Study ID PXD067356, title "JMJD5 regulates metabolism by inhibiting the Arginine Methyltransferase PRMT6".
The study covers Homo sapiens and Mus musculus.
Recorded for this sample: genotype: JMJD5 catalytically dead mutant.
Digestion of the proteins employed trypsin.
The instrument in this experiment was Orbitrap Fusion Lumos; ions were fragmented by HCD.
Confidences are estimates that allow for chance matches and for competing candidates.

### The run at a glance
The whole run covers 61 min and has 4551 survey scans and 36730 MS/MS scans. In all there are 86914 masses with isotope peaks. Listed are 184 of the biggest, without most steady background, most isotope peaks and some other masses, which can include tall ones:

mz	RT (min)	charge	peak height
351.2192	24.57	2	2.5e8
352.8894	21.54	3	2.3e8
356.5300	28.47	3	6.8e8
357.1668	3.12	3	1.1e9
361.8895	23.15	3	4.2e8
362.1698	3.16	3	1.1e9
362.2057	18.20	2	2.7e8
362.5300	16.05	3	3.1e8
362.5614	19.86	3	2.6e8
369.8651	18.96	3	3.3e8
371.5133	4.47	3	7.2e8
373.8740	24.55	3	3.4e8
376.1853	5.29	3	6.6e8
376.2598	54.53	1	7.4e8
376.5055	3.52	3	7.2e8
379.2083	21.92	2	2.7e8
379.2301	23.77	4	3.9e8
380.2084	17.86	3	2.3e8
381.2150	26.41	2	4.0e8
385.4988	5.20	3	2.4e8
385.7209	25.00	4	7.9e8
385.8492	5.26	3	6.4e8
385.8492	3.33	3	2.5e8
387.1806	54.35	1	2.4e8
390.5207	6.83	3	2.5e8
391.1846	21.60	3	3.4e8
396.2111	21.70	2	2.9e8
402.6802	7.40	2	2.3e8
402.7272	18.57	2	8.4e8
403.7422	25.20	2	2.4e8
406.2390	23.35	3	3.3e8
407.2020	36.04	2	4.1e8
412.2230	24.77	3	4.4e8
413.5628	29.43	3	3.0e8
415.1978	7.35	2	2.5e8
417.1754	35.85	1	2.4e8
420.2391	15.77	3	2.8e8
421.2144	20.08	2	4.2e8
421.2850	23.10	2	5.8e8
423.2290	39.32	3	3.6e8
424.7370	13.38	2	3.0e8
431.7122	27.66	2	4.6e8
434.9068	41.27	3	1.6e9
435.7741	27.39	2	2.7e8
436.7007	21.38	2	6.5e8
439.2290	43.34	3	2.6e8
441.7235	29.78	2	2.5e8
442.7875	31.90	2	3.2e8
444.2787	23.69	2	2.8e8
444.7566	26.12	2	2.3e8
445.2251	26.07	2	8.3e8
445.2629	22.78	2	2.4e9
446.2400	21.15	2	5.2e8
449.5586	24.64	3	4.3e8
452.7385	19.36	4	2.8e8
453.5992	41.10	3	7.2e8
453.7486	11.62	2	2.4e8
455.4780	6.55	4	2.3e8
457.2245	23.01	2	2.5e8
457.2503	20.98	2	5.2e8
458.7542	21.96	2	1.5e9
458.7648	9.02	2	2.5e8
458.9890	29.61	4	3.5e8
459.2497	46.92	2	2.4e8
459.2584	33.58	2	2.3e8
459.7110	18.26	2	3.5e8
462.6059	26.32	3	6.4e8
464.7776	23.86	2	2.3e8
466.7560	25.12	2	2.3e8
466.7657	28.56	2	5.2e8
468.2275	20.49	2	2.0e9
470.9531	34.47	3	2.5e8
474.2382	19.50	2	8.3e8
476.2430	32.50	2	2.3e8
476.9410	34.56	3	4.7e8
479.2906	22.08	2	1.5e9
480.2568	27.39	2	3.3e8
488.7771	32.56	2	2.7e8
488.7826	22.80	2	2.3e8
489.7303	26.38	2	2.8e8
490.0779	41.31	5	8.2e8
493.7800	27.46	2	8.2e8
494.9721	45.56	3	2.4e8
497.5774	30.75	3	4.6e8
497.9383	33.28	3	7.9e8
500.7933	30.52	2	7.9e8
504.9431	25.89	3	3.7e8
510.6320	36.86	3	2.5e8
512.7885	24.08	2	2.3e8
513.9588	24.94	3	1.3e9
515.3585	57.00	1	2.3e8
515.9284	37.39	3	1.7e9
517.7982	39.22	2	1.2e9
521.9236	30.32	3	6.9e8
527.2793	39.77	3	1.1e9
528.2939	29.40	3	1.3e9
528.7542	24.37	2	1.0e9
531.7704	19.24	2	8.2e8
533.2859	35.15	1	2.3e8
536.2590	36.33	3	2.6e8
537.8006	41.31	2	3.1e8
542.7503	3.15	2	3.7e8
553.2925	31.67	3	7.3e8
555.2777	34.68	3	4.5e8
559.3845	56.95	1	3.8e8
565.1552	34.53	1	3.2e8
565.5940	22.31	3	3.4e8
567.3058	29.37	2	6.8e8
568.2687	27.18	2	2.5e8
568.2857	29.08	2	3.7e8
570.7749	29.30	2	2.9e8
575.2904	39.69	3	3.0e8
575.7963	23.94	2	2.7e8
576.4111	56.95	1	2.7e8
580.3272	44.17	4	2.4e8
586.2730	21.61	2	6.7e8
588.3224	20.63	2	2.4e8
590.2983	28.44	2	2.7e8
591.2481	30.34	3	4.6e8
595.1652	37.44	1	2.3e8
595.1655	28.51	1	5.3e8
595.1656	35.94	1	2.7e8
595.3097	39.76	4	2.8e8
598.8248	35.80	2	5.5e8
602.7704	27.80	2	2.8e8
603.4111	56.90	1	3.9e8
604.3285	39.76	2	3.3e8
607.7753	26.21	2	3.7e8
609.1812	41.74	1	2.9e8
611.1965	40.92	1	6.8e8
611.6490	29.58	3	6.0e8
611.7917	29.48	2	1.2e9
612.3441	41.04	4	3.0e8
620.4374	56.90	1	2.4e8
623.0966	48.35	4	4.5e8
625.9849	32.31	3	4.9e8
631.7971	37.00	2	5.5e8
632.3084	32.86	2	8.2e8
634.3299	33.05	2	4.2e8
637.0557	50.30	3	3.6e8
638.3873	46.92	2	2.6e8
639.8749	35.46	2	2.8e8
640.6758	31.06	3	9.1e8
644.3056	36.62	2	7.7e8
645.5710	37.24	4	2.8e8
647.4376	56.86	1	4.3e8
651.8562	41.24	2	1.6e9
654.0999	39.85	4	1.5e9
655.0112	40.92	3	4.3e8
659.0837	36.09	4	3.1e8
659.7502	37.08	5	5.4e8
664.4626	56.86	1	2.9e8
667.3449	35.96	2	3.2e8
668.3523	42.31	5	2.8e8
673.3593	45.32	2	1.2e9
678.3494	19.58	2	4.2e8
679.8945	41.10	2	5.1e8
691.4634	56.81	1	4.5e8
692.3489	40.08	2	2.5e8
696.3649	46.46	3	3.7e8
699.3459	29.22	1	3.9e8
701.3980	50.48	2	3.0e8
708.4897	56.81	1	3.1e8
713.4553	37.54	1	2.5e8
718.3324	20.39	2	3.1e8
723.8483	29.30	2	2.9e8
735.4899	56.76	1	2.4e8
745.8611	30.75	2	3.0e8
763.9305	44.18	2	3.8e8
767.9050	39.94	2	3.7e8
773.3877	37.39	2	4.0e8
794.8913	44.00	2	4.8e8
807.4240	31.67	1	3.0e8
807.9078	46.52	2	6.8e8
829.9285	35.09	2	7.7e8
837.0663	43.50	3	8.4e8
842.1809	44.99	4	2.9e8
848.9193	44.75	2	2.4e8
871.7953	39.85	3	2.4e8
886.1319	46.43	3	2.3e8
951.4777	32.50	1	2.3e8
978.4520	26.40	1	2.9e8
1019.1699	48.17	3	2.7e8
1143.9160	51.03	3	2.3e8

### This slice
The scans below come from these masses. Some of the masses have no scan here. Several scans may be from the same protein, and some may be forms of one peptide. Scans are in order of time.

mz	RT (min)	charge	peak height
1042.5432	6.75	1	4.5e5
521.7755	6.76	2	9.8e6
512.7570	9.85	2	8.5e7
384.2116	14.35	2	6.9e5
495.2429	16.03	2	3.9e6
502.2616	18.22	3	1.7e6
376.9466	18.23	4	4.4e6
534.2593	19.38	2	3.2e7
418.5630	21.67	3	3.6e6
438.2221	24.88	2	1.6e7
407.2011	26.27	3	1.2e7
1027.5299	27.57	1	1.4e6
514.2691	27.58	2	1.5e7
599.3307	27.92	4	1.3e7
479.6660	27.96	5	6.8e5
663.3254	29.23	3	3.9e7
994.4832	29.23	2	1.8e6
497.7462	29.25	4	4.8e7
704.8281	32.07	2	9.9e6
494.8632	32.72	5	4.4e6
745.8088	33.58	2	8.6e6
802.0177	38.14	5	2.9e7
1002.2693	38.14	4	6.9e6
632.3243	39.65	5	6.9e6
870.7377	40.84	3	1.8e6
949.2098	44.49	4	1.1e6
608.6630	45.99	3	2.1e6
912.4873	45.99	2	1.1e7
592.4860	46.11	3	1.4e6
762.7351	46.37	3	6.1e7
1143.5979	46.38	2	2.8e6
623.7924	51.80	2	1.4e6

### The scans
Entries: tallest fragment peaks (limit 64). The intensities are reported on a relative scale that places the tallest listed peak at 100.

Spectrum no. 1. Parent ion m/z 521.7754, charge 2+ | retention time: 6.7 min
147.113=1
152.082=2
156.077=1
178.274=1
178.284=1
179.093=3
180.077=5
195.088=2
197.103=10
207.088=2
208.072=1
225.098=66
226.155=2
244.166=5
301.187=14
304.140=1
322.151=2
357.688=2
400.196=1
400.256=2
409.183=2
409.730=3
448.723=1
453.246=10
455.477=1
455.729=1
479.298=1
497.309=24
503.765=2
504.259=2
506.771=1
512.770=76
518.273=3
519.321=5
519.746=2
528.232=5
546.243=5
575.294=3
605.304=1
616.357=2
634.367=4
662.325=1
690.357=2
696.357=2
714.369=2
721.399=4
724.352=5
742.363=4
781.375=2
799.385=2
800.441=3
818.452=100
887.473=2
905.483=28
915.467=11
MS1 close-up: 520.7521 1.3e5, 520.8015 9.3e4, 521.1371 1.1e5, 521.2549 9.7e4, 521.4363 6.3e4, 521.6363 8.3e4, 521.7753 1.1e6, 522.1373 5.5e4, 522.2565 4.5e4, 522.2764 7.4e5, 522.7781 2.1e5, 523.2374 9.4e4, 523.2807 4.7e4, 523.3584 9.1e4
What each peak is:
* 147.113 = y1 +K
* 244.166 = y2 +P
* 301.187 = y3 +G
* 400.256 = y4 +V
* 497.309 = y5 +P
* 634.367 = y6 +H
* 721.399 = y7 +S
* 818.452 = y8 +P
* 409.730 = y8++
* 905.483 = y9 +S
* 453.246 = y9++
* 225.098 = b2 +HS
* 322.151 = b3 +P
* 409.183 = b4 +S
* 546.243 = b5 +H
* 742.363 = b7 +PV
* 799.385 = b8 +G
* 400.196 = b8++
* 448.723 = b9++ +P
* 226.155 = y2-H2O
* 800.441 = y8-H2O
* 887.473 = y9-H2O
* 207.088 = b2-H2O
* 304.140 = b3-H2O
* 528.232 = b5-H2O
* 724.352 = b7-H2O
* 781.375 = b8-H2O
* 197.103 = a2
* 714.369 = a7
* 512.770 = precursor-H2O++
* 518.273 = int. PSHPV
* 575.294 = int. PSHPVG
Proposed peptide: HSPSHPVGPK
Match confidence: 0.99
Lower-ranked matches: n/a
Protein: Trinucleotide repeat-containing gene 6B protein (TNRC6B, Q9UPQ9)

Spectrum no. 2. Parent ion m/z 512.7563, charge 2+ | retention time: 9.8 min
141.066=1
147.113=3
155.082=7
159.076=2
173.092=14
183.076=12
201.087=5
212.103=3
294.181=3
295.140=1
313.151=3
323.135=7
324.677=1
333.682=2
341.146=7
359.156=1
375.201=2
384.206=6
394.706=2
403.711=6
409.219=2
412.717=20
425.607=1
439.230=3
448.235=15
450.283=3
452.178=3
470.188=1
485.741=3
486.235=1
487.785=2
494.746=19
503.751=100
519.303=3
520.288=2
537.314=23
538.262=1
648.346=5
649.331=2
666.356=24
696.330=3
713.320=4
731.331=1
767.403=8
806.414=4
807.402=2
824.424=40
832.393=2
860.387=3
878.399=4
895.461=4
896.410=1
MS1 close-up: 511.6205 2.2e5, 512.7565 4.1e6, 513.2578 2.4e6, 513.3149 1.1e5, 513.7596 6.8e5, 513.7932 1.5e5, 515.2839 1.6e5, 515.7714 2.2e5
What each peak is:
* 147.113 = y1 +K
* 294.181 = y2 +F
* 450.283 = y3 +R
* 537.314 = y4 +S
* 666.356 = y5 +E
* 333.682 = y5++
* 767.403 = y6 +T
* 384.206 = y6++
* 824.424 = y7 +G
* 412.717 = y7++
* 895.461 = y8 +A
* 448.235 = y8++
* 201.087 = b2 +EA
* 359.156 = b4 +GT
* 731.331 = b7 +ESR
* 878.399 = b8 +F
* 519.303 = y4-H2O
* 520.288 = y4-NH3
* 648.346 = y5-H2O
* 649.331 = y5-NH3
* 324.677 = y5-H2O++
* 375.201 = y6-H2O++
* 806.414 = y7-H2O
* 807.402 = y7-NH3
* 403.711 = y7-H2O++
* 439.230 = y8-H2O++
* 183.076 = b2-H2O
* 341.146 = b4-H2O
* 470.188 = b5-H2O
* 713.320 = b7-H2O
* 860.387 = b8-H2O
* 173.092 = a2
* 503.751 = precursor-H2O++
* 141.066 = int. GT-H2O
* 159.076 = int. GT
Proposed peptide: EAGTESRFK
Match confidence: 0.99
Lower-ranked matches: n/a
Protein: Trinucleotide repeat-containing gene 6B protein (TNRC6B, Q9UPQ9)

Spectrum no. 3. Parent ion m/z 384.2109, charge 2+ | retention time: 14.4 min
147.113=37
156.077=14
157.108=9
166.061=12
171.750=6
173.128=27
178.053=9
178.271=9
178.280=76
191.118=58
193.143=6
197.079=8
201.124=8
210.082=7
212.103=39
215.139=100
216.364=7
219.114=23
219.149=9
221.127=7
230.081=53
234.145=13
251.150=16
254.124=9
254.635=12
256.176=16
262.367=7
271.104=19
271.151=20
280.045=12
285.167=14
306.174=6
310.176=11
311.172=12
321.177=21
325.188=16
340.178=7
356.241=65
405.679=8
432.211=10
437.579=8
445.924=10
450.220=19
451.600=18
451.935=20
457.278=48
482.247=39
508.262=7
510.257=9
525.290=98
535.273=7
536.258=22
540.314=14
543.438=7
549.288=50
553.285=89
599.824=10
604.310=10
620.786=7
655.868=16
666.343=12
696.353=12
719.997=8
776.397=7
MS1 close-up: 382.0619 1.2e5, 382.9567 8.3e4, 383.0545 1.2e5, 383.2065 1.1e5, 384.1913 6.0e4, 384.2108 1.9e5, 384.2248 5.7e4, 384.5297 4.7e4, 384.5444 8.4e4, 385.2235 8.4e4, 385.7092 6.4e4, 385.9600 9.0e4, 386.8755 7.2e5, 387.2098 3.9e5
What each peak is: none
Proposed peptide: not identified

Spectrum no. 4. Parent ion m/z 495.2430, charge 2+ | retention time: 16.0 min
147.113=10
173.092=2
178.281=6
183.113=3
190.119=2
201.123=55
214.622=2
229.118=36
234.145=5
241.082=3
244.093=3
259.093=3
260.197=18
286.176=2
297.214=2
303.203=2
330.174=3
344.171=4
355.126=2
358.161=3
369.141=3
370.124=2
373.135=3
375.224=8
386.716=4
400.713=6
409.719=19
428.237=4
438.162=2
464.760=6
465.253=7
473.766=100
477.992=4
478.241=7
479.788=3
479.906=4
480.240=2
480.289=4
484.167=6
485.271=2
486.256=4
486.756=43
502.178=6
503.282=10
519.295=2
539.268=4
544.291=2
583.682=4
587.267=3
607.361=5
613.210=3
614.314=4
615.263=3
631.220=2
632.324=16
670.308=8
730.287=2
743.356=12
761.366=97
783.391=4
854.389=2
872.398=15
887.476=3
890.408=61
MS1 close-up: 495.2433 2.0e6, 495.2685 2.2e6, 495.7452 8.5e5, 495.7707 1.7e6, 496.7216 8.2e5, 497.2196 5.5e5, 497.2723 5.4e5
What each peak is:
* 147.113 = y1 +K
* 260.197 = y2 +L
* 375.224 = y3 +D
* 503.282 = y4 +Q
* 632.324 = y5 +E
* 761.366 = y6 +E
* 890.408 = y7 +E
* 229.118 = b2 +VE
* 358.161 = b3 +E
* 615.263 = b5 +EQ
* 730.287 = b6 +D
* 485.271 = y4-H2O
* 486.256 = y4-NH3
* 614.314 = y5-H2O
* 743.356 = y6-H2O
* 872.398 = y7-H2O
* 201.123 = a2
* 587.267 = a5
* 241.082 = int. EE-H2O
* 244.093 = int. QD
* 259.093 = int. EE
* 355.126 = int. EQD-H2O
* 373.135 = int. EQD
* 502.178 = int. EEQD
Proposed peptide: VEEEQDLK
Match confidence: 0.99
Lower-ranked matches: n/a
Protein: Formin-binding protein 4 (FNBP4, Q8N3X1)

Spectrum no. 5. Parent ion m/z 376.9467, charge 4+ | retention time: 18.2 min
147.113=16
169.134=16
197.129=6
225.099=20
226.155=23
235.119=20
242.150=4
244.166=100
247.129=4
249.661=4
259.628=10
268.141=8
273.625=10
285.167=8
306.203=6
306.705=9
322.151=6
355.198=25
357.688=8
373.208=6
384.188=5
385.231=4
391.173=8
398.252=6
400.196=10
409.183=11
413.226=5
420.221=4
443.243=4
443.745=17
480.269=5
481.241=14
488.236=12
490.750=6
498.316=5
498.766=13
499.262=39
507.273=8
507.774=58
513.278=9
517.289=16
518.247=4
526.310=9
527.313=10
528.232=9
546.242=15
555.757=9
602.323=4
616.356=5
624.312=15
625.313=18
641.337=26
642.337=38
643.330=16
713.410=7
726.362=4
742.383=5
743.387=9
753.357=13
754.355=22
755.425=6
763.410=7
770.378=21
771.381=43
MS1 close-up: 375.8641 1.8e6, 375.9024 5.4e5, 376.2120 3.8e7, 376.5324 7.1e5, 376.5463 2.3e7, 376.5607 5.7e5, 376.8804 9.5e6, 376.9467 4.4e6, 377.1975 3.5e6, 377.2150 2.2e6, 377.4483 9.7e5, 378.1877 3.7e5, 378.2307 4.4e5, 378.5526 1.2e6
Compared with scan 1, the neutral mass is about 462.22 Da heavier. The peaks in common include that scan's b2, b3, b4, b5 and b8++. Moved by the same mass: scan 1's y3 to 763.410 (y7 here).
What each peak is:
* 247.129 = y2 +LD
* 384.188 = y3 +H
* 481.241 = y4 +P
* 763.410 = y7 +GPK
* 480.269 = y9++ +PV
* 225.099 = b2 +HS
* 322.151 = b3 +P
* 409.183 = b4 +S
* 546.242 = b5 +H
* 273.625 = b5++
* 400.196 = b8++ +PVG
* 420.221 = b12+++
* 373.208 = y7-H2O++
* 391.173 = b4-H2O
* 528.232 = b5-H2O
* 518.247 = a5
Proposed peptide: HSPSHPVGPKPHLD
Match confidence: 0.99
Lower-ranked matches: n/a
Protein: Trinucleotide repeat-containing gene 6B protein (TNRC6B, Q9UPQ9)

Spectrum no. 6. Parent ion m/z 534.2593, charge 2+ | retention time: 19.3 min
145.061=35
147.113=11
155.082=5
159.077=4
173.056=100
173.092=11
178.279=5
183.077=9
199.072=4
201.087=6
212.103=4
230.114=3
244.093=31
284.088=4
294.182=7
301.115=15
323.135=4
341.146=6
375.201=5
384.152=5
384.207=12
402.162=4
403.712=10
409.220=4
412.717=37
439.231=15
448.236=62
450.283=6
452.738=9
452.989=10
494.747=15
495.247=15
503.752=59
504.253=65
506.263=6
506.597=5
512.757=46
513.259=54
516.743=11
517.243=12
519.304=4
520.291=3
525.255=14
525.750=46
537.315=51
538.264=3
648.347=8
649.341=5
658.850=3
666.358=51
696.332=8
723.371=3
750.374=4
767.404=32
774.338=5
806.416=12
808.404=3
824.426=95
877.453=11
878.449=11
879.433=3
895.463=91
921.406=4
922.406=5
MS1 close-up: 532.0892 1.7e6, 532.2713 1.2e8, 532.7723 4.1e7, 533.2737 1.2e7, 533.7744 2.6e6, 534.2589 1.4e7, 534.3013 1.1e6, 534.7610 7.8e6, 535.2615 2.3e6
Compared with scan 2, the neutral mass is about 43.01 Da heavier. Shared peaks include scan 2's y4, y5, y6, y6++, y7, y7++, y8 and y8++. Shifted by that mass: that scan's b2 to 244.093, b4 to 402.162, b7 to 774.338, b8 to 921.406.
What each peak is:
* 147.113 = y1 +K
* 294.182 = y2 +F
* 450.283 = y3 +R
* 537.315 = y4 +S
* 666.358 = y5 +E
* 767.404 = y6 +T
* 384.207 = y6++
* 824.426 = y7 +G
* 412.717 = y7++
* 895.463 = y8 +A
* 448.236 = y8++
* 173.056 = b1 +[Carbamyl]-E
* 244.093 = b2 +A
* 301.115 = b3 +G
* 402.162 = b4 +T
* 774.338 = b7 +ESR
* 921.406 = b8 +F
* 519.304 = y4-H2O
* 520.291 = y4-NH3
* 648.347 = y5-H2O
* 750.374 = y6-NH3
* 375.201 = y6-H2O++
* 806.416 = y7-H2O
* 403.712 = y7-H2O++
* 877.453 = y8-H2O
* 439.231 = y8-H2O++
* 384.152 = b4-H2O
* 145.061 = a1
* 525.255 = precursor-H2O++
* 525.750 = precursor-NH3++
* 159.077 = int. GT
* 212.103 = int. AGT-H2O
* 230.114 = int. AGT
* 878.449 = y8-H2O isotope
* 922.406 = b8 isotope
Proposed peptide: [Carbamyl]-EAGTESRFK
Match confidence: 0.90
Lower-ranked matches: n/a
Protein: Trinucleotide repeat-containing gene 6B protein (TNRC6B, Q9UPQ9)

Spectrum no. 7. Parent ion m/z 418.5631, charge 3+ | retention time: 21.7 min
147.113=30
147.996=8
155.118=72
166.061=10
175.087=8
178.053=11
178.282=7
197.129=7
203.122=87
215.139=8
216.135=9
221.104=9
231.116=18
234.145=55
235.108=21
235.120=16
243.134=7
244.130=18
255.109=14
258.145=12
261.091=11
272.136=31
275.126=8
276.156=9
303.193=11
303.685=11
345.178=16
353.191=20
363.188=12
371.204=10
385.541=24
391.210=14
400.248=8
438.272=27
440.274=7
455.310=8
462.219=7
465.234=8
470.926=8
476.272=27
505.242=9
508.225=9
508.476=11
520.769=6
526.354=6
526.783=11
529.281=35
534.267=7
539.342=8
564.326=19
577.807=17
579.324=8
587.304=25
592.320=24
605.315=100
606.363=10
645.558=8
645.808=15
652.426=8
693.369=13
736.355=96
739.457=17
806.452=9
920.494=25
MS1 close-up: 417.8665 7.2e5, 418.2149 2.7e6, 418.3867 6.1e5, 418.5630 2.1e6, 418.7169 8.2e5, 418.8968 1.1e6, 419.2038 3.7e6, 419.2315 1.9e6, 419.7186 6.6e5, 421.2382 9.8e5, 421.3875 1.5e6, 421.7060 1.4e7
What each peak is:
* 147.113 = y1 +K
* 276.156 = y2 +E
* 579.324 = y4 +FR
* 693.369 = y5 +N
* 806.452 = y6 +I
* 920.494 = y7 +N
* 529.281 = y8++ +H
* 353.191 = y8+++
* 577.807 = y9++ +P
* 385.541 = y9+++
* 197.129 = b2 +VP
* 258.145 = y2-H2O
* 520.769 = y8-NH3++
Proposed peptide: VPHNINFREK
Match confidence: 0.90
Lower-ranked matches: n/a
Protein: Cleavage and polyadenylation specificity factor subunit 1 (CPSF1, Q10570)

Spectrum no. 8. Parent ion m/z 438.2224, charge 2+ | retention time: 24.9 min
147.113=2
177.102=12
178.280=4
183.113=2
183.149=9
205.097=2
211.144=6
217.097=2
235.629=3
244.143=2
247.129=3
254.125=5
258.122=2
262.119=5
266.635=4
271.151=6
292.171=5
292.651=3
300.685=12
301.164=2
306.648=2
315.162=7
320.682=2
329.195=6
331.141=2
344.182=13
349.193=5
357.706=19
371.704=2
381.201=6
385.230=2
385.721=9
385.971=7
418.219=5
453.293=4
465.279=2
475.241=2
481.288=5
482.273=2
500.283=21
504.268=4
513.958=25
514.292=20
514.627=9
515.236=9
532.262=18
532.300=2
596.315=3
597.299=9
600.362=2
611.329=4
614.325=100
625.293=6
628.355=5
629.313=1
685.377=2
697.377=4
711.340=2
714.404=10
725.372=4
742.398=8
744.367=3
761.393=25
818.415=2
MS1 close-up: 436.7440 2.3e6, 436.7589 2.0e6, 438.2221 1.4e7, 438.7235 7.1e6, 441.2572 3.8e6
What each peak is:
* 247.129 = y2 +LD
* 344.182 = y3 +P
* 500.283 = y4 +R
* 614.325 = y5 +N
* 761.393 = y6 +F
* 381.201 = y6++
* 818.415 = y7 +G
* 262.119 = b3 +GGF
* 532.262 = b5 +NR
* 266.635 = b5++
* 629.313 = b6 +P
* 315.162 = b6++
* 742.398 = b7 +L
* 371.704 = b7++
* 482.273 = y4-H2O
* 596.315 = y5-H2O
* 597.299 = y5-NH3
* 744.367 = y6-NH3
* 515.236 = b5-NH3
* 258.122 = b5-NH3++
* 306.648 = b6-NH3++
* 725.372 = b7-NH3
* 504.268 = a5
* 714.404 = a7
* 177.102 = int. GF-CO
* 183.149 = int. PL-CO
* 205.097 = int. GF
* 211.144 = int. PL
* 271.151 = int. NR
* 418.219 = int. FNR
* 475.241 = int. GFNR
* 481.288 = int. NRPL
Proposed peptide: GGFNRPLD
Match confidence: 0.99
Lower-ranked matches: n/a
Protein: U4/U6.U5 small nuclear ribonucleoprotein 27 kDa protein (SNRNP27, Q8WVK2)

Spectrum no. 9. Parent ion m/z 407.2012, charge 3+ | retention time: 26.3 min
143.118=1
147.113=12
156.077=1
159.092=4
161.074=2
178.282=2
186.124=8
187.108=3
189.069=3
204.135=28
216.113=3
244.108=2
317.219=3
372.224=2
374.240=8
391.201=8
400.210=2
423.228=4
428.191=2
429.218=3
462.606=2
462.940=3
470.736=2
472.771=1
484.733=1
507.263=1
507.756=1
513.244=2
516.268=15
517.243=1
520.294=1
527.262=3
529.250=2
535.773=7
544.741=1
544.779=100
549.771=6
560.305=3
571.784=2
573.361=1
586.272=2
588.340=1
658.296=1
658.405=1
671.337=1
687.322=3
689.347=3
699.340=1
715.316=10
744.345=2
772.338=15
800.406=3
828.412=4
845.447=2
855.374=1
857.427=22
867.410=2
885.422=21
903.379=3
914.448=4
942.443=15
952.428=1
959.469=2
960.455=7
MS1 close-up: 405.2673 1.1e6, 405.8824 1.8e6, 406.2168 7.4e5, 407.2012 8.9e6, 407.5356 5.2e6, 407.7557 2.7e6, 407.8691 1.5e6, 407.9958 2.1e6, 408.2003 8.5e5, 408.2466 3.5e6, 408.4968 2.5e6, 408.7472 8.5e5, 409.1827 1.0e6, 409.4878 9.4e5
What each peak is:
* 147.113 = y1 +K
* 204.135 = y2 +G
* 317.219 = y3 +L
* 374.240 = y4 +G
* 560.305 = y6 +GE
* 689.347 = y7 +E
* 845.447 = y8 +R
* 423.228 = y8++
* 516.268 = y9++ +W
* 544.779 = y10++ +G
* 189.069 = b2 +MG
* 903.379 = b8
* 186.124 = y2-H2O
* 187.108 = y2-NH3
* 671.337 = y7-H2O
* 507.263 = y9-H2O++
* 507.756 = y9-NH3++
* 535.773 = y10-H2O++
* 513.244 = b4-H2O
* 161.074 = a2
* 216.113 = int. GW-CO
* 244.108 = int. GW
* 400.210 = int. GWR
* 529.250 = int. GWRE
* 159.092 = W immonium
Proposed peptide: MGWREGEGLGK
Match confidence: 0.99
Lower-ranked matches: n/a
Protein: Protein SON (SON, P18583)

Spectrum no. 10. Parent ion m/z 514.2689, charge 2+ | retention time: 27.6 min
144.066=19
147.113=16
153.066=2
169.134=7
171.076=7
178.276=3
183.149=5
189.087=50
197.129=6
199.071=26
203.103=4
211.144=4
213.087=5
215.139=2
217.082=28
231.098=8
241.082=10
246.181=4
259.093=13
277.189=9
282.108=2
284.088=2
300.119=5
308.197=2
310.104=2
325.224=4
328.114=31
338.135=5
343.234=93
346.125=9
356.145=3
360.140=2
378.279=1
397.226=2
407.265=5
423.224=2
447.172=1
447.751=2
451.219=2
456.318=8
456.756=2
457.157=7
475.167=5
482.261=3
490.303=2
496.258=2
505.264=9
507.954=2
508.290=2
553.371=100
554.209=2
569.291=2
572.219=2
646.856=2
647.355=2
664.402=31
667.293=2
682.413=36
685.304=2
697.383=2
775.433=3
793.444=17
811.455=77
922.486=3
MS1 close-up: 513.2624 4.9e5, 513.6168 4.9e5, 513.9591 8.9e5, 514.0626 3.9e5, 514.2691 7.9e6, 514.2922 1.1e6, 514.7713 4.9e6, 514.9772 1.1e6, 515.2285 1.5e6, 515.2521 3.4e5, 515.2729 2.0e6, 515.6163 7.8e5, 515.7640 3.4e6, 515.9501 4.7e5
What each peak is:
* 147.113 = y1 +K
* 246.181 = y2 +V
* 343.234 = y3 +P
* 456.318 = y4 +L
* 553.371 = y5 +P
* 277.189 = y5++
* 682.413 = y6 +E
* 811.455 = y7 +E
* 456.756 = y8++ +T
* 217.082 = b2 +DT
* 346.125 = b3 +E
* 475.167 = b4 +E
* 572.219 = b5 +P
* 685.304 = b6 +L
* 325.224 = y3-H2O
* 664.402 = y6-H2O
* 793.444 = y7-H2O
* 397.226 = y7-H2O++
* 447.751 = y8-H2O++
* 199.071 = b2-H2O
* 328.114 = b3-H2O
* 457.157 = b4-H2O
* 554.209 = b5-H2O
* 667.293 = b6-H2O
* 189.087 = a2
* 447.172 = a4
* 505.264 = precursor-H2O++
* 169.134 = int. PV-CO
* 183.149 = int. PL-CO
* 197.129 = int. PV
* 203.103 = int. TE-CO
* 211.144 = int. PL
* 213.087 = int. TE-H2O
* 231.098 = int. TE
* 241.082 = int. EE-H2O
* 259.093 = int. EE
* 308.197 = int. PLP
* 338.135 = int. EEP-H2O
* 356.145 = int. EEP
* 360.140 = int. TEE
* 407.265 = int. PLPV
Proposed peptide: DTEEPLPVK
Match confidence: 0.99
Lower-ranked matches: n/a
Protein: Protein SON (SON, P18583)

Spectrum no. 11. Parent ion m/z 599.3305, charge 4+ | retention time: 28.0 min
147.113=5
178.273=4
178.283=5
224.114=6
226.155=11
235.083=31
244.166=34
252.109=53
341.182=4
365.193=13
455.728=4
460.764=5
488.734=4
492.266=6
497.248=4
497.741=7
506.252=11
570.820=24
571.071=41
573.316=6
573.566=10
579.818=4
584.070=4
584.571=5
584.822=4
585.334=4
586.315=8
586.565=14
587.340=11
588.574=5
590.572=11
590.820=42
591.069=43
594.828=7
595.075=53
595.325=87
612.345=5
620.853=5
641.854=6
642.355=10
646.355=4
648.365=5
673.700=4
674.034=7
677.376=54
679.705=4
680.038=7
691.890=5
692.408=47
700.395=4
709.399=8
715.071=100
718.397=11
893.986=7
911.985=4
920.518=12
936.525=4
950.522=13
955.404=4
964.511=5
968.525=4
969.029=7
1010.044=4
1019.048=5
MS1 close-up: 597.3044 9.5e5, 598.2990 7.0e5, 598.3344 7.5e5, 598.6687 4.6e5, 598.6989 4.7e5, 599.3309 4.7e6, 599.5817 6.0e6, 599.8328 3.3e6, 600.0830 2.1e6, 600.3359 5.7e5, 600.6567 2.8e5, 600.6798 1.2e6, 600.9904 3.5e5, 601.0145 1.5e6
What each peak is:
* 147.113 = y1 +K
* 244.166 = y2 +P
* 920.518 = y9
* 460.764 = y9++
* 587.340 = y11++ +PR
* 692.408 = y13++ +PL
* 648.365 = y18+++
* 677.376 = y19+++ +S
* 715.071 = y20+++ +I
* 570.820 = y21++++ +H
* 252.109 = b2 +NH
* 365.193 = b3 +I
* 455.728 = b8++
* 506.252 = b9++ +T
* 492.266 = b13+++
* 911.985 = b17++
* 968.525 = b18++ +L
* 1019.048 = b19++ +T
* 679.705 = b19+++
* 226.155 = y2-H2O
* 341.182 = y3-NH3
* 235.083 = b2-NH3
* 497.248 = b9-H2O++
* 497.741 = b9-NH3++
* 1010.044 = b19-H2O++
* 224.114 = a2
* 594.828 = precursor-H2O++++
* 595.075 = precursor-NH3++++
* 571.071 = y21++++ isotope
* 595.325 = precursor-NH3++++ isotope
* 680.038 = b19+++ isotope
* 969.029 = b18++ isotope
Proposed peptide: NHISSRNTTPLPRPPPGLTNPK
Match confidence: 0.99
Lower-ranked matches: n/a
Protein: Trinucleotide repeat-containing gene 6B protein (TNRC6B, Q9UPQ9)

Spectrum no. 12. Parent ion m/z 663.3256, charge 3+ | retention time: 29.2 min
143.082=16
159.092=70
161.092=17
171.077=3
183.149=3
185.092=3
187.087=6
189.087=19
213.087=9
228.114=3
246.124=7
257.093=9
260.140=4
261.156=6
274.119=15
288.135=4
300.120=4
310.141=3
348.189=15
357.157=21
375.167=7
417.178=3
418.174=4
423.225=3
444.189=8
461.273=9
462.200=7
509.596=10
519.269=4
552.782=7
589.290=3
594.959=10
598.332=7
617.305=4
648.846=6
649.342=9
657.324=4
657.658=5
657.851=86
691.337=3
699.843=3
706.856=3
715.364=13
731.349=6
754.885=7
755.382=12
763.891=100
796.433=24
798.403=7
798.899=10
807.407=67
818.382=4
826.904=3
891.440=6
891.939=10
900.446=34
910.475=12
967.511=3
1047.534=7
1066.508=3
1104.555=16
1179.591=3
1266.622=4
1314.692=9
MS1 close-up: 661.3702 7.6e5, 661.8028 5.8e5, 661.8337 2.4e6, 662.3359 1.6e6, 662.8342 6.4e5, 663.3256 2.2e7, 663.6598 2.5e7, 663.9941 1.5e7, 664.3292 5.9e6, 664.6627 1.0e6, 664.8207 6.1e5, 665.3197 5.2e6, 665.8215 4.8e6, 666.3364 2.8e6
What each peak is:
* 261.156 = y2 +NK
* 348.189 = y3 +S
* 461.273 = y4 +L
* 598.332 = y5 +H
* 796.433 = y7 +PT
* 910.475 = y8 +N
* 1047.534 = y9 +H
* 1104.555 = y10 +G
* 552.782 = y10++
* 1314.692 = y12 +PI
* 657.851 = y12++
* 715.364 = y13++ +D
* 763.891 = y14++ +P
* 807.407 = y15++ +S
* 900.446 = y16++ +W
* 189.087 = b2 +ST
* 375.167 = b3 +W
* 462.200 = b4 +S
* 648.846 = y12-H2O++
* 649.342 = y12-NH3++
* 706.856 = y13-NH3++
* 754.885 = y14-H2O++
* 755.382 = y14-NH3++
* 798.403 = y15-H2O++
* 798.899 = y15-NH3++
* 891.440 = y16-H2O++
* 891.939 = y16-NH3++
* 171.077 = b2-H2O
* 357.157 = b3-H2O
* 444.189 = b4-H2O
* 161.092 = a2
* 657.324 = precursor-H2O+++
* 657.658 = precursor-NH3+++
* 185.092 = int. SP
* 213.087 = int. PD
* 246.124 = int. WS-CO
* 260.140 = int. TW-CO
* 274.119 = int. WS
* 288.135 = int. TW
* 300.120 = int. SPD
* 310.141 = int. PDP
* 423.225 = int. PDPI
* 519.269 = int. PIGHN
* 617.305 = int. PDPIGH
* 159.092 = W immonium
Proposed peptide: STWSPDPIGHNPTHLSNK
Match confidence: 0.99
Lower-ranked matches: n/a
Protein: Trinucleotide repeat-containing gene 6B protein (TNRC6B, Q9UPQ9)

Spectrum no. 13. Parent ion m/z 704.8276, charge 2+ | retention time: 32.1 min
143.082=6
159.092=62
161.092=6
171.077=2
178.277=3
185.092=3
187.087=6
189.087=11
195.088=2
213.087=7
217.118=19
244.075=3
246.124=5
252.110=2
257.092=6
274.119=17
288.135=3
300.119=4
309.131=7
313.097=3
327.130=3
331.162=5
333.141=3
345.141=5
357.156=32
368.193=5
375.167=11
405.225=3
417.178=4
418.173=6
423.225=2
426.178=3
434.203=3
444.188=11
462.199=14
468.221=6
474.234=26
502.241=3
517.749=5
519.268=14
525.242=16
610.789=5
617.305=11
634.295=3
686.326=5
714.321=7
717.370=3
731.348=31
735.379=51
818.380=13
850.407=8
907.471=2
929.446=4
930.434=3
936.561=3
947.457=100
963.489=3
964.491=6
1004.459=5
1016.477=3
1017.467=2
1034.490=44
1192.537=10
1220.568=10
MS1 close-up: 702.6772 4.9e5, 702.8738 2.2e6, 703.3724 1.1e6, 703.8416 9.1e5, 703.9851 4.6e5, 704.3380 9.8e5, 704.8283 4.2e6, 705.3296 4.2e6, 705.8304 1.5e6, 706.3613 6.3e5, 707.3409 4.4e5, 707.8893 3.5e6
Relative to scan 12, the neutral mass is about 579.31 Da lighter. Shared peaks include scan 12's b2, b3 and b4. Shifted by that mass: scan 12's y7 to 217.118 (y2 here), y8 to 331.162 (y3 here), y9 to 468.221 (y4 here), y10 to 525.242 (y5 here), y12 to 735.379 (y7 here).
What each peak is:
* 217.118 = y2 +PT
* 331.162 = y3 +N
* 468.221 = y4 +H
* 525.242 = y5 +G
* 735.379 = y7 +PI
* 368.193 = y7++
* 850.407 = y8 +D
* 947.457 = y9 +P
* 474.234 = y9++
* 1034.490 = y10 +S
* 517.749 = y10++
* 1220.568 = y11 +W
* 610.789 = y11++
* 189.087 = b2 +ST
* 375.167 = b3 +W
* 462.199 = b4 +S
* 1192.537 = b11
* 717.370 = y7-H2O
* 929.446 = y9-H2O
* 930.434 = y9-NH3
* 1016.477 = y10-H2O
* 1017.467 = y10-NH3
* 171.077 = b2-H2O
* 357.156 = b3-H2O
* 444.188 = b4-H2O
* 161.092 = a2
* 434.203 = a4
* 185.092 = int. SP
* 195.088 = int. GH
* 213.087 = int. PD
* 246.124 = int. WS-CO
* 252.110 = int. HN
* 274.119 = int. WS
* 288.135 = int. TW
* 300.119 = int. SPD
* 309.131 = int. GHN
* 405.225 = int. PIGH
* 423.225 = int. PDPI
* 519.268 = int. PIGHN
* 617.305 = int. PDPIGH
* 159.092 = W immonium
Proposed peptide: STWSPDPIGHNPT
Match confidence: 0.99
Lower-ranked matches: n/a
Protein: Trinucleotide repeat-containing gene 6B protein (TNRC6B, Q9UPQ9)

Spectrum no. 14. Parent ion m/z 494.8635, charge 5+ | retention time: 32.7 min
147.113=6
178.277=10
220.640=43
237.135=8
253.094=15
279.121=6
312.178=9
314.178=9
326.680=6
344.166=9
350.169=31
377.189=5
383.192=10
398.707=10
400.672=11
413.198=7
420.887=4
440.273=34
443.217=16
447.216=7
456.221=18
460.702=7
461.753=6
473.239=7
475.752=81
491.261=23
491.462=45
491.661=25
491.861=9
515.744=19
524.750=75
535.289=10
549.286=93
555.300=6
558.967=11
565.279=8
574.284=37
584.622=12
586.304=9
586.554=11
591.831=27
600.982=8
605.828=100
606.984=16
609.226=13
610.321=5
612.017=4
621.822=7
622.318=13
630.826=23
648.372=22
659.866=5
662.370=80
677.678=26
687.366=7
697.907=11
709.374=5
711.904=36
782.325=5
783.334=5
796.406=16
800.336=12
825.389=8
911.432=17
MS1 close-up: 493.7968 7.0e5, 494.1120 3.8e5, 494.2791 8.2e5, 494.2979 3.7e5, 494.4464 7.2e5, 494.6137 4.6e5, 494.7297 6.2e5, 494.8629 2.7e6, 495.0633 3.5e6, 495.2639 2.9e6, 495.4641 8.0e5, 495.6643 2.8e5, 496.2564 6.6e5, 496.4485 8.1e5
What each peak is:
* 147.113 = y1 +K
* 440.273 = y3 +HR
* 220.640 = y3++
* 555.300 = y4 +D
* 326.680 = y5++ +P
* 709.374 = y6 +G
* 796.406 = y7 +S
* 398.707 = y7++
* 911.432 = y8 +D
* 456.221 = y8++
* 524.750 = y9++ +H
* 350.169 = y9+++
* 574.284 = y10++ +V
* 383.192 = y10+++
* 630.826 = y11++ +L
* 420.887 = y11+++
* 687.366 = y12++ +L
* 314.178 = b4++
* 475.752 = b7++ +PPE
* 549.286 = b8++ +F
* 605.828 = b9++ +L
* 662.370 = b10++ +L
* 711.904 = b11++ +V
* 558.967 = b13+++ +HD
* 606.984 = b15+++ +SG
* 677.678 = b17+++ +PD
* 447.216 = y8-H2O++
* 515.744 = y9-H2O++
* 565.279 = y10-H2O++
* 621.822 = y11-H2O++
* 622.318 = y11-NH3++
* 610.321 = b4-NH3
* 491.261 = precursor-H2O^5
* 491.462 = precursor-NH3^5
* 237.135 = int. VH
* 253.094 = int. HD
* 491.661 = precursor-NH3^5 isotope
* 491.861 = precursor-NH3^5 2nd isotope
Proposed peptide: RRWQPPEFLLVHDSGPDHRK
Match confidence: 0.99
Lower-ranked matches: n/a
Protein: Protein SON (SON, P18583)

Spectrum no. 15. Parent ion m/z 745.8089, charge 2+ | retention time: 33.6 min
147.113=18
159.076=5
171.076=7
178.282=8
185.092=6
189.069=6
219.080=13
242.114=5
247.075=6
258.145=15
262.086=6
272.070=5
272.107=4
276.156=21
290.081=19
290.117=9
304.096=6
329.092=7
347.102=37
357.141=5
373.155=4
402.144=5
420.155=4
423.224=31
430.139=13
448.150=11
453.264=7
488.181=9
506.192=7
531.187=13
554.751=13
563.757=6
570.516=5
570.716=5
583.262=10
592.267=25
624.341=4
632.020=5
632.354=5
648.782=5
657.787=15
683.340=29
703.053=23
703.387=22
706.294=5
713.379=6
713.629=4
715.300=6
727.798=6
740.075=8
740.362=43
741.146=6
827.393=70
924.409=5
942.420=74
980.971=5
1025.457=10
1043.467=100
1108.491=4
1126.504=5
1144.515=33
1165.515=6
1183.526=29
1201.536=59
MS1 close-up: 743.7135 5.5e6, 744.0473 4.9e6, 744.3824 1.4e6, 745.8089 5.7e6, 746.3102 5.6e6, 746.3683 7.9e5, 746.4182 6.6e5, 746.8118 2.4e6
What each peak is:
* 147.113 = y1 +K
* 276.156 = y2 +E
* 423.224 = y3 +F
* 683.340 = y5 +PY
* 740.362 = y6 +G
* 827.393 = y7 +S
* 942.420 = y8 +D
* 1043.467 = y9 +T
* 1144.515 = y10 +T
* 1201.536 = y11 +G
* 290.081 = b2 +[Carbamyl]-DM
* 347.102 = b3 +G
* 448.150 = b4 +T
* 258.145 = y2-H2O
* 924.409 = y8-H2O
* 1025.457 = y9-H2O
* 1126.504 = y10-H2O
* 563.757 = y10-H2O++
* 1183.526 = y11-H2O
* 592.267 = y11-H2O++
* 657.787 = y12-H2O++
* 272.070 = b2-H2O
* 329.092 = b3-H2O
* 430.139 = b4-H2O
* 531.187 = b5-H2O
* 262.086 = a2
* 420.155 = a4
* 159.076 = int. GT
* 189.069 = int. MG
* 242.114 = int. SGP
* 272.107 = int. MGT-H2O
* 290.117 = int. MGT
* 357.141 = int. DSGP
Proposed peptide: [Carbamyl]-DMGTTDSGPYFEK
Match confidence: 0.75
Lower-ranked matches: none of these, probability 0.25
Protein: Trinucleotide repeat-containing gene 6B protein (TNRC6B, Q9UPQ9), if the peptide is right

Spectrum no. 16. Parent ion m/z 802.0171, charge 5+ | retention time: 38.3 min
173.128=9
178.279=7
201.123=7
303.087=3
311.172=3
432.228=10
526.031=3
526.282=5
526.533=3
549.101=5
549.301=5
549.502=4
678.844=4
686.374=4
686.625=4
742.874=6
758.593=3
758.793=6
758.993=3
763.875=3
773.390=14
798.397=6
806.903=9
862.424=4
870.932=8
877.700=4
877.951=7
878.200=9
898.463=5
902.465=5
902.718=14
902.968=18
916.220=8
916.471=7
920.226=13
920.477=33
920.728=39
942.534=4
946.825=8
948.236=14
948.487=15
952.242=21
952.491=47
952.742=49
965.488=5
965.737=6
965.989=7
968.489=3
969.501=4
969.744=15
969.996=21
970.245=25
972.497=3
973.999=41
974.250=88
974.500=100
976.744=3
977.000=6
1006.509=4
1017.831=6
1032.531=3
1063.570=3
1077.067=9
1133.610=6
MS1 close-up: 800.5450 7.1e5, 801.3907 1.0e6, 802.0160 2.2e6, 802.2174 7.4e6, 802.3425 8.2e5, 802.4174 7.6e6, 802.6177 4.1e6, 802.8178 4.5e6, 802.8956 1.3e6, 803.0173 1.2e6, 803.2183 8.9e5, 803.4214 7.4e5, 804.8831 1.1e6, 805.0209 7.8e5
What each peak is:
* 432.228 = y4
* 972.497 = y8
* 678.844 = y11++ +QQQ
* 742.874 = y12++ +Q
* 806.903 = y13++ +Q
* 870.932 = y14++ +Q
* 1006.509 = y17++ +SAL
* 946.825 = y24+++
* 1032.531 = y26+++ +QE
* 201.123 = b2 +IS
* 1077.067 = b19++
* 1133.610 = b20++ +L
* 969.501 = b25+++
* 798.397 = y13-NH3++
* 862.424 = y14-NH3++
* 311.172 = b3-H2O
* 173.128 = a2
Proposed peptide: ISQAVRQQQEQQLARMVSALQQQQQQQQRQPGMK
Match confidence: 0.90
Lower-ranked matches: n/a
Protein: Trinucleotide repeat-containing gene 6B protein (TNRC6B, Q9UPQ9)

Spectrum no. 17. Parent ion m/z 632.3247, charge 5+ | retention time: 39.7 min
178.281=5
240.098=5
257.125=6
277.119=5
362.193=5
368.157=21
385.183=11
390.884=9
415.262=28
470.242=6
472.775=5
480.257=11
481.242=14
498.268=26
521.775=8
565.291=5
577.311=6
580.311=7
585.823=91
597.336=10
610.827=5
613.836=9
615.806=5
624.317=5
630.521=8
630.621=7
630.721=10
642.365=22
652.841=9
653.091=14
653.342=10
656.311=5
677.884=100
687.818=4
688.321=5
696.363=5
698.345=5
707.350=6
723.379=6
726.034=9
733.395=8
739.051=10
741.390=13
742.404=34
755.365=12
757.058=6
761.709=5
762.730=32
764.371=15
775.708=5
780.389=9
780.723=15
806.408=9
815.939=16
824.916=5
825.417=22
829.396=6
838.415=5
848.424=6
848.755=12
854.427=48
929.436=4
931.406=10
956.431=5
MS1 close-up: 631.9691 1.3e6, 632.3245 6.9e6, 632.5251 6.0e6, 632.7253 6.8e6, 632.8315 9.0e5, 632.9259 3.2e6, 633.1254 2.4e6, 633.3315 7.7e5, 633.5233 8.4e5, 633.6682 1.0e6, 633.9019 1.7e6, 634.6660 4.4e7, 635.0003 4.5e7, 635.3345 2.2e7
What each peak is:
* 415.262 = y6++
* 472.775 = y7++ +D
* 585.823 = y9++ +PE
* 390.884 = y9+++
* 642.365 = y10++ +L
* 677.884 = y11++ +A
* 742.404 = y12++ +E
* 815.939 = y13++ +F
* 739.051 = y18+++
* 762.730 = y19+++ +A
* 806.408 = y20+++ +M
* 825.417 = y21+++ +G
* 854.427 = y22+++ +S
* 257.125 = b2 +QQ
* 385.183 = b3 +Q
* 498.268 = b4 +L
* 597.336 = b5 +V
* 741.390 = b7 +SG
* 707.350 = b13++
* 764.371 = b14++ +N
* 577.311 = y9-NH3++
* 733.395 = y12-H2O++
* 240.098 = b2-NH3
* 368.157 = b3-NH3
* 480.257 = b4-H2O
* 481.242 = b4-NH3
* 580.311 = b5-NH3
* 723.379 = b7-H2O
* 698.345 = b13-H2O++
* 755.365 = b14-H2O++
* 829.396 = b15-NH3++
* 929.436 = b17-NH3++
* 277.119 = int. FE
Proposed peptide: QQQLVSGMAERNANFEALPEDWRARLK
Match confidence: 0.99
Lower-ranked matches: n/a
Protein: Formin-binding protein 4 (FNBP4, Q8N3X1)

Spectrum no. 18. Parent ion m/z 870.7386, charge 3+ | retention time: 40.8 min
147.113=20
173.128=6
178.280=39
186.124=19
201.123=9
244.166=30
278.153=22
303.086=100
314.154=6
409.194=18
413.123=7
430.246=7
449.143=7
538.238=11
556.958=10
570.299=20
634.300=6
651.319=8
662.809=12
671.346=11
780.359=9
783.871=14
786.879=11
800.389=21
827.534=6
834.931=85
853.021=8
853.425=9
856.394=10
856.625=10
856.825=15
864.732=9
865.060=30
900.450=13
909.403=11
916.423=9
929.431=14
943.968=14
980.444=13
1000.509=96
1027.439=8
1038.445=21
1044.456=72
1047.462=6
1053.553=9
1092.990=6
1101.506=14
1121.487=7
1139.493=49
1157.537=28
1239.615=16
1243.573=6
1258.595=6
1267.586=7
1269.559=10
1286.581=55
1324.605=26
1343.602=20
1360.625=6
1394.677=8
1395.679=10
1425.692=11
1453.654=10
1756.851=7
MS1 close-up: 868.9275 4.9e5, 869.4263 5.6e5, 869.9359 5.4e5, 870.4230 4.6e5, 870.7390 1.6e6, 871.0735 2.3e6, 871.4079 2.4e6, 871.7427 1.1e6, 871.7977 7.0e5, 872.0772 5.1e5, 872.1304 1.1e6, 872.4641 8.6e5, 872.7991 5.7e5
What each peak is:
* 147.113 = y1 +K
* 278.153 = y2 +M
* 409.194 = y3 +M
* 538.238 = y4 +E
* 651.319 = y5 +I
* 780.359 = y6 +E
* 909.403 = y7 +E
* 1038.445 = y8 +E
* 1139.493 = y9 +T
* 1267.586 = y10 +K
* 634.300 = y10++
* 1324.605 = y11 +G
* 662.809 = y11++
* 1453.654 = y12 +E
* 783.871 = y13++ +L
* 570.299 = b4
* 671.346 = b5 +T
* 800.389 = b6 +E
* 929.431 = b7 +E
* 1044.456 = b8 +D
* 1157.537 = b9 +L
* 1286.581 = b10 +E
* 1343.602 = b11 +G
* 786.879 = b13++ +KT
* 980.444 = b16++ +EEE
* 1101.506 = b18++ +IE
* 1121.487 = y9-H2O
* 1027.439 = b8-NH3
* 1269.559 = b10-NH3
* 1092.990 = b18-NH3++
* 1258.595 = a10
* 864.732 = precursor-H2O+++
* 865.060 = precursor-NH3+++
* 186.124 = int. GK
Proposed peptide: [Carbamyl]-ERQITEEDLEGKTEEEIEMMK
Match confidence: 0.55
Lower-ranked matches: none of these, probability 0.45
Protein: U4/U6.U5 small nuclear ribonucleoprotein 27 kDa protein (SNRNP27, Q8WVK2), if the peptide is right

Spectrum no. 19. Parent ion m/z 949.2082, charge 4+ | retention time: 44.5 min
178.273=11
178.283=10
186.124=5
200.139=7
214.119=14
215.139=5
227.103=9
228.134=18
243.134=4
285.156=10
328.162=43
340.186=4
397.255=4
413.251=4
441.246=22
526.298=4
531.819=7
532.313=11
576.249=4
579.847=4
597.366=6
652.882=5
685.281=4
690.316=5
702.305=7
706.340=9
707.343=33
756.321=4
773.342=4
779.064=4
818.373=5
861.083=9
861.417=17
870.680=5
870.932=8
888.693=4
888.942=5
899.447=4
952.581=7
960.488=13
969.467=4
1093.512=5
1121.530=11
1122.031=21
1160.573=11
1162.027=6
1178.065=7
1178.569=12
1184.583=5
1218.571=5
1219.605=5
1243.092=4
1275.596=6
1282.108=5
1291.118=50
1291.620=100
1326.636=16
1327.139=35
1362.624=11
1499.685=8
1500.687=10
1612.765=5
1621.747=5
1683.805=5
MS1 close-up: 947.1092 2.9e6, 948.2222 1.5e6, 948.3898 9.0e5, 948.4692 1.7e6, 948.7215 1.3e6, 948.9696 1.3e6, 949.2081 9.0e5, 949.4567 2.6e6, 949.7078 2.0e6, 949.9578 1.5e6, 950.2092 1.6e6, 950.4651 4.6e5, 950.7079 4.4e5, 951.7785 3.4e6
What each peak is:
* 397.255 = y3 +HLK
* 526.298 = y4 +E
* 960.488 = y8
* 1218.571 = y10 +EE
* 1275.596 = y11 +G
* 1362.624 = y12 +S
* 1499.685 = y13 +H
* 1612.765 = y14 +L
* 1683.805 = y15 +A
* 1121.530 = y20++
* 1178.065 = y21++ +I
* 1291.118 = y23++ +PE
* 861.083 = y23+++
* 1326.636 = y24++ +A
* 214.119 = b2 +[Carbamyl]-GI
* 328.162 = b3 +N
* 441.246 = b4 +L
* 1282.108 = y23-H2O++
* 186.124 = a2
* 413.251 = a4
* 340.186 = int. PEI
* 861.417 = y23+++ isotope
* 1122.031 = y20++ isotope
* 1178.569 = y21++ isotope
* 1291.620 = y23++ isotope
* 1327.139 = y24++ isotope
* 1500.687 = y13 isotope
Proposed peptide: [Carbamyl]-GINLSSGDQNLAPEIGMQEIALHSGEEPHAEEHLK
Match confidence: 0.40
Lower-ranked matches: none of these, probability 0.60
Protein: Protein SON (SON, P18583), if the peptide is right

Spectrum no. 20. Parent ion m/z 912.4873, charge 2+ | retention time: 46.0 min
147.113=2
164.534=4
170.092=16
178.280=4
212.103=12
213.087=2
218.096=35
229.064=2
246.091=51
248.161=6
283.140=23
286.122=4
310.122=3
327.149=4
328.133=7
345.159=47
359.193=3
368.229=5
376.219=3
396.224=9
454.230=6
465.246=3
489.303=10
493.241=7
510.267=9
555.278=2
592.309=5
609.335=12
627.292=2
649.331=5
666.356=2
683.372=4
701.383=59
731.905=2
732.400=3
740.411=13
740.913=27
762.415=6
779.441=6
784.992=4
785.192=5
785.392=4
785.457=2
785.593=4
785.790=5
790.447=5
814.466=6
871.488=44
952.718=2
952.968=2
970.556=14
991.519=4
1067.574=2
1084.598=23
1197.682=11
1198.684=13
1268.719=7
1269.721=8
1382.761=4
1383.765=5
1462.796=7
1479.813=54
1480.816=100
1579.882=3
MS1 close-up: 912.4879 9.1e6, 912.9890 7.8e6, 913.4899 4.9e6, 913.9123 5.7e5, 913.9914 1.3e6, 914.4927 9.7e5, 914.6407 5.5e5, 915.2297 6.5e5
What each peak is:
* 147.113 = y1 +K
* 248.161 = y2 +T
* 376.219 = y3 +Q
* 489.303 = y4 +L
* 701.383 = y6 +PD
* 814.466 = y7 +L
* 871.488 = y8 +G
* 970.556 = y9 +V
* 1084.598 = y10 +N
* 1197.682 = y11 +L
* 1268.719 = y12 +A
* 1382.761 = y13 +N
* 1479.813 = y14 +P
* 740.411 = y14++
* 246.091 = b2 +NM
* 345.159 = b3 +V
* 627.292 = b6 +PNA
* 359.193 = y3-NH3
* 683.372 = y6-H2O
* 1067.574 = y10-NH3
* 1462.796 = y14-NH3
* 731.905 = y14-NH3++
* 229.064 = b2-NH3
* 327.149 = b3-H2O
* 328.133 = b3-NH3
* 218.096 = a2
* 212.103 = int. PN
* 213.087 = int. PD
* 283.140 = int. PNA
* 396.224 = int. PNAL
* 454.230 = int. PDLQ
* 510.267 = int. PNALN
* 555.278 = int. PDLQT
* 609.335 = int. PNALNV
* 732.400 = y14-NH3++ isotope
* 1198.684 = y11 isotope
* 1269.721 = y12 isotope
* 1383.765 = y13 isotope
Proposed peptide: NMVPNALNVGLPDLQTK
Match confidence: 0.99
Lower-ranked matches: n/a
Protein: Trinucleotide repeat-containing gene 6B protein (TNRC6B, Q9UPQ9)

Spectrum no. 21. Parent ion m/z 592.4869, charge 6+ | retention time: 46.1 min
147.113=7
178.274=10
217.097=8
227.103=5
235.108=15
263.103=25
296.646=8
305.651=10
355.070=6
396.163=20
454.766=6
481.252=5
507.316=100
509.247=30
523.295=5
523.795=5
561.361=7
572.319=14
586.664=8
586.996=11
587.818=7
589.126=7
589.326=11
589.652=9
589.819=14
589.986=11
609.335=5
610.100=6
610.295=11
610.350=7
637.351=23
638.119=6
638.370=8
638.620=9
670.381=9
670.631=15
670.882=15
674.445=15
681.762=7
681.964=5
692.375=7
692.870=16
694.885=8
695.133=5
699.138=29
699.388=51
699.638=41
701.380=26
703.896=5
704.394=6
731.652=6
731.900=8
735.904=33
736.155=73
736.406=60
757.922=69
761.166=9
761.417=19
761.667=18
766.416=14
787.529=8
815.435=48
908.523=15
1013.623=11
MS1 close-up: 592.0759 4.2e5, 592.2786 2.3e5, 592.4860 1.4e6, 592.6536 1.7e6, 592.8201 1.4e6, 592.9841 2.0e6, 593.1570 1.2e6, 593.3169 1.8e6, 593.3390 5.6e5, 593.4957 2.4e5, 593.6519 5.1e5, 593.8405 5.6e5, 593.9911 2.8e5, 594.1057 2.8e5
What each peak is: none
Proposed peptide: no peptide assigned

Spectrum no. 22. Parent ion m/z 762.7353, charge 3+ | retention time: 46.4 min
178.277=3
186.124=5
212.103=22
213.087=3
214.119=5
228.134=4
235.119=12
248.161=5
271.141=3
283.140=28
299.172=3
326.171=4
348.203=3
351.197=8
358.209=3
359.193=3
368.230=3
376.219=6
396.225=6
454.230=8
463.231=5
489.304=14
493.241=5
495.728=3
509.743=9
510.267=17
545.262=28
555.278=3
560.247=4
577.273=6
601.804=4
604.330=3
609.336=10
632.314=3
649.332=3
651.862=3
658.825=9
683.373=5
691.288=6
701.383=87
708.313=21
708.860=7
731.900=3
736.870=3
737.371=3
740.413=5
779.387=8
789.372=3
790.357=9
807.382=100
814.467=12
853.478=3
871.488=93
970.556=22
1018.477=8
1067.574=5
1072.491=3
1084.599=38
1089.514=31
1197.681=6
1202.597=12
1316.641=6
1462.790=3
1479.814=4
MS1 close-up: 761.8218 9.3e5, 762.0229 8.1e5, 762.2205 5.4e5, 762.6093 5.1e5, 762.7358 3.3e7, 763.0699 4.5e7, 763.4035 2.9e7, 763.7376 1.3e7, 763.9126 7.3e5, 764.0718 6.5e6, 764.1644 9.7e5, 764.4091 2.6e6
Relative to scan 20, the neutral mass is about 462.22 Da heavier. Shared peaks include scan 20's y6, y7, y8, y9, y10, y11, y14 and y14++. Moved by the same mass: scan 20's b2 to 708.313 (b6 here), b3 to 807.382 (b7 here), b6 to 1089.514 (b10 here).
What each peak is:
* 248.161 = y2 +TK
* 376.219 = y3 +Q
* 489.304 = y4 +L
* 604.330 = y5 +D
* 701.383 = y6 +P
* 351.197 = y6++
* 814.467 = y7 +L
* 871.488 = y8 +G
* 970.556 = y9 +V
* 1084.599 = y10 +N
* 1197.681 = y11 +L
* 1479.814 = y14 +PNA
* 740.413 = y14++
* 235.119 = b2 +PH
* 348.203 = b3 +L
* 463.231 = b4 +D
* 577.273 = b5 +N
* 708.313 = b6 +M
* 807.382 = b7 +V
* 1018.477 = b9 +PN
* 509.743 = b9++
* 1089.514 = b10 +A
* 545.262 = b10++
* 1202.597 = b11 +L
* 601.804 = b11++
* 1316.641 = b12 +N
* 658.825 = b12++
* 736.870 = b14++ +VG
* 358.209 = y3-H2O
* 359.193 = y3-NH3
* 683.373 = y6-H2O
* 853.478 = y8-H2O
* 1067.574 = y10-NH3
* 1462.790 = y14-NH3
* 731.900 = y14-NH3++
* 560.247 = b5-NH3
* 691.288 = b6-NH3
* 789.372 = b7-H2O
* 790.357 = b7-NH3
* 1072.491 = b10-NH3
* 779.387 = a7
* 186.124 = int. NV-CO
* 212.103 = int. PN
* 213.087 = int. PD
* 214.119 = int. NV
* 228.134 = int. LN
* 271.141 = int. NVG
* 283.140 = int. PNA
* 299.172 = int. NAL
* 326.171 = int. LPD
* 396.225 = int. PNAL
* 454.230 = int. PDLQ
* 510.267 = int. PNALN
* 555.278 = int. PDLQT
* 609.336 = int. PNALNV
* 737.371 = b14++ isotope
Proposed peptide: PHLDNMVPNALNVGLPDLQTK
Match confidence: 0.99
Lower-ranked matches: n/a
Protein: Trinucleotide repeat-containing gene 6B protein (TNRC6B, Q9UPQ9)

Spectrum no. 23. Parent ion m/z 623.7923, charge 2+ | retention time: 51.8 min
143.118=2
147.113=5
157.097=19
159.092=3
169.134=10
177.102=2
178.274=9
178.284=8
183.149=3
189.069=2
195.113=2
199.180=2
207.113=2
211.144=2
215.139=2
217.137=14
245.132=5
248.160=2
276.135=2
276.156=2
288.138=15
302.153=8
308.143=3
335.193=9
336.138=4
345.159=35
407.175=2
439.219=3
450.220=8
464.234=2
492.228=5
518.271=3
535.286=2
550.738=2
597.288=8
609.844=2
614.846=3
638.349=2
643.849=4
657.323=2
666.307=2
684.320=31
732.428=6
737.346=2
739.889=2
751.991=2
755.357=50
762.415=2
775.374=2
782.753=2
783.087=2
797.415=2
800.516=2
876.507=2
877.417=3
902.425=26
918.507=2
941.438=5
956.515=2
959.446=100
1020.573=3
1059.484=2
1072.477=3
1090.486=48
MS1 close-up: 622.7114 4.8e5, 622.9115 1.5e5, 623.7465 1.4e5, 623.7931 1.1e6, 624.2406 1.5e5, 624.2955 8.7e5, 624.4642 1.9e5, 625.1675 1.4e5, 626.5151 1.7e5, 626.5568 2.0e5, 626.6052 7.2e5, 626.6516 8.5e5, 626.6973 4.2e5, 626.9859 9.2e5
What each peak is:
* 147.113 = y1 +K
* 248.160 = y2 +T
* 335.193 = y3 +S
* 450.220 = y4 +D
* 597.288 = y5 +F
* 684.320 = y6 +S
* 755.357 = y7 +A
* 902.425 = y8 +F
* 959.446 = y9 +G
* 1090.486 = y10 +M
* 157.097 = b1 +[Carbamyl]-L
* 288.138 = b2 +M
* 345.159 = b3 +G
* 492.228 = b4 +F
* 666.307 = y6-H2O
* 737.346 = y7-H2O
* 941.438 = y9-H2O
* 1072.477 = y10-H2O
* 464.234 = a4
* 189.069 = int. MG
* 276.135 = int. GFA
* 336.138 = int. MGF
* 407.175 = int. MGFA
Proposed peptide: [Carbamyl]-LMGFASFDSTK
Match confidence: 0.75
Lower-ranked matches: none of these, probability 0.25
Protein: U4/U6.U5 small nuclear ribonucleoprotein 27 kDa protein (SNRNP27, Q8WVK2), if the peptide is right

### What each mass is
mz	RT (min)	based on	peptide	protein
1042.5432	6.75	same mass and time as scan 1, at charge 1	HSPSHPVGPK	TNRC6B
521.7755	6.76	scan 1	HSPSHPVGPK	TNRC6B
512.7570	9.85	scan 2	EAGTESRFK	TNRC6B
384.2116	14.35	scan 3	unassigned	-
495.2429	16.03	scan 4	VEEEQDLK	FNBP4
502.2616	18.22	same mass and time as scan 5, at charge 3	HSPSHPVGPKPHLD	TNRC6B
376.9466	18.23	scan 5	HSPSHPVGPKPHLD	TNRC6B
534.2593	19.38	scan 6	[Carbamyl]-EAGTESRFK	TNRC6B
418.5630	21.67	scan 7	VPHNINFREK	CPSF1
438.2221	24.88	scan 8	GGFNRPLD	SNRNP27
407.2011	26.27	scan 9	MGWREGEGLGK	SON
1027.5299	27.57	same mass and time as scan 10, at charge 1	DTEEPLPVK	SON
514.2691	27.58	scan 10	DTEEPLPVK	SON
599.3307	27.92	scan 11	NHISSRNTTPLPRPPPGLTNPK	TNRC6B
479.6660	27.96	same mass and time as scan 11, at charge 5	NHISSRNTTPLPRPPPGLTNPK	TNRC6B
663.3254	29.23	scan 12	STWSPDPIGHNPTHLSNK	TNRC6B
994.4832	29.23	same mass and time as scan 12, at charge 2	STWSPDPIGHNPTHLSNK	TNRC6B
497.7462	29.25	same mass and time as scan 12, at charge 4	STWSPDPIGHNPTHLSNK	TNRC6B
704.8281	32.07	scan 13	STWSPDPIGHNPT	TNRC6B
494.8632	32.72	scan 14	RRWQPPEFLLVHDSGPDHRK	SON
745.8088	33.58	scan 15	[Carbamyl]-DMGTTDSGPYFEK (uncertain)	TNRC6B, if the peptide is right
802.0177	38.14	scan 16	ISQAVRQQQEQQLARMVSALQQQQQQQQRQPGMK	TNRC6B
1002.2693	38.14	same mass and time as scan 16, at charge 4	ISQAVRQQQEQQLARMVSALQQQQQQQQRQPGMK	TNRC6B
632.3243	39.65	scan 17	QQQLVSGMAERNANFEALPEDWRARLK	FNBP4
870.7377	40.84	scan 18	[Carbamyl]-ERQITEEDLEGKTEEEIEMMK (uncertain)	SNRNP27, if the peptide is right
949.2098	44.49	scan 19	[Carbamyl]-GINLSSGDQNLAPEIGMQEIALHSGEEPHAEEHLK (only a guess)	SON, if the peptide is right
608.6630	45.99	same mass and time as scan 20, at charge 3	NMVPNALNVGLPDLQTK	TNRC6B
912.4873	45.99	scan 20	NMVPNALNVGLPDLQTK	TNRC6B
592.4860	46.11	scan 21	unassigned	-
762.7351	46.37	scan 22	PHLDNMVPNALNVGLPDLQTK	TNRC6B
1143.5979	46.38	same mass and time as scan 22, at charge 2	PHLDNMVPNALNVGLPDLQTK	TNRC6B
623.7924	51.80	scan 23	[Carbamyl]-LMGFASFDSTK (uncertain)	SNRNP27, if the peptide is right

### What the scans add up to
- Scans 1, 2, 5, 6, 11, 12, 13, 16, 20 and 22: 9 peptides of Trinucleotide repeat-containing gene 6B protein (TNRC6B, Q9UPQ9). These scans cover residues 1301-1365, 1389-1397, 1567-1584 and 1588-1609 of its 1833 residues. Scan 15 may belong here too.
- Scans 4 and 17: 2 peptides of Formin-binding protein 4 (FNBP4, Q8N3X1). These scans cover residues 520-527 and 983-1009 of its 1017 residues.
- Scans 9, 10 and 14: 3 peptides of Protein SON (SON, P18583). These scans cover residues 1678-1686, 2316-2326 and 2383-2402 of its 2426 residues. Scan 19 may belong here too.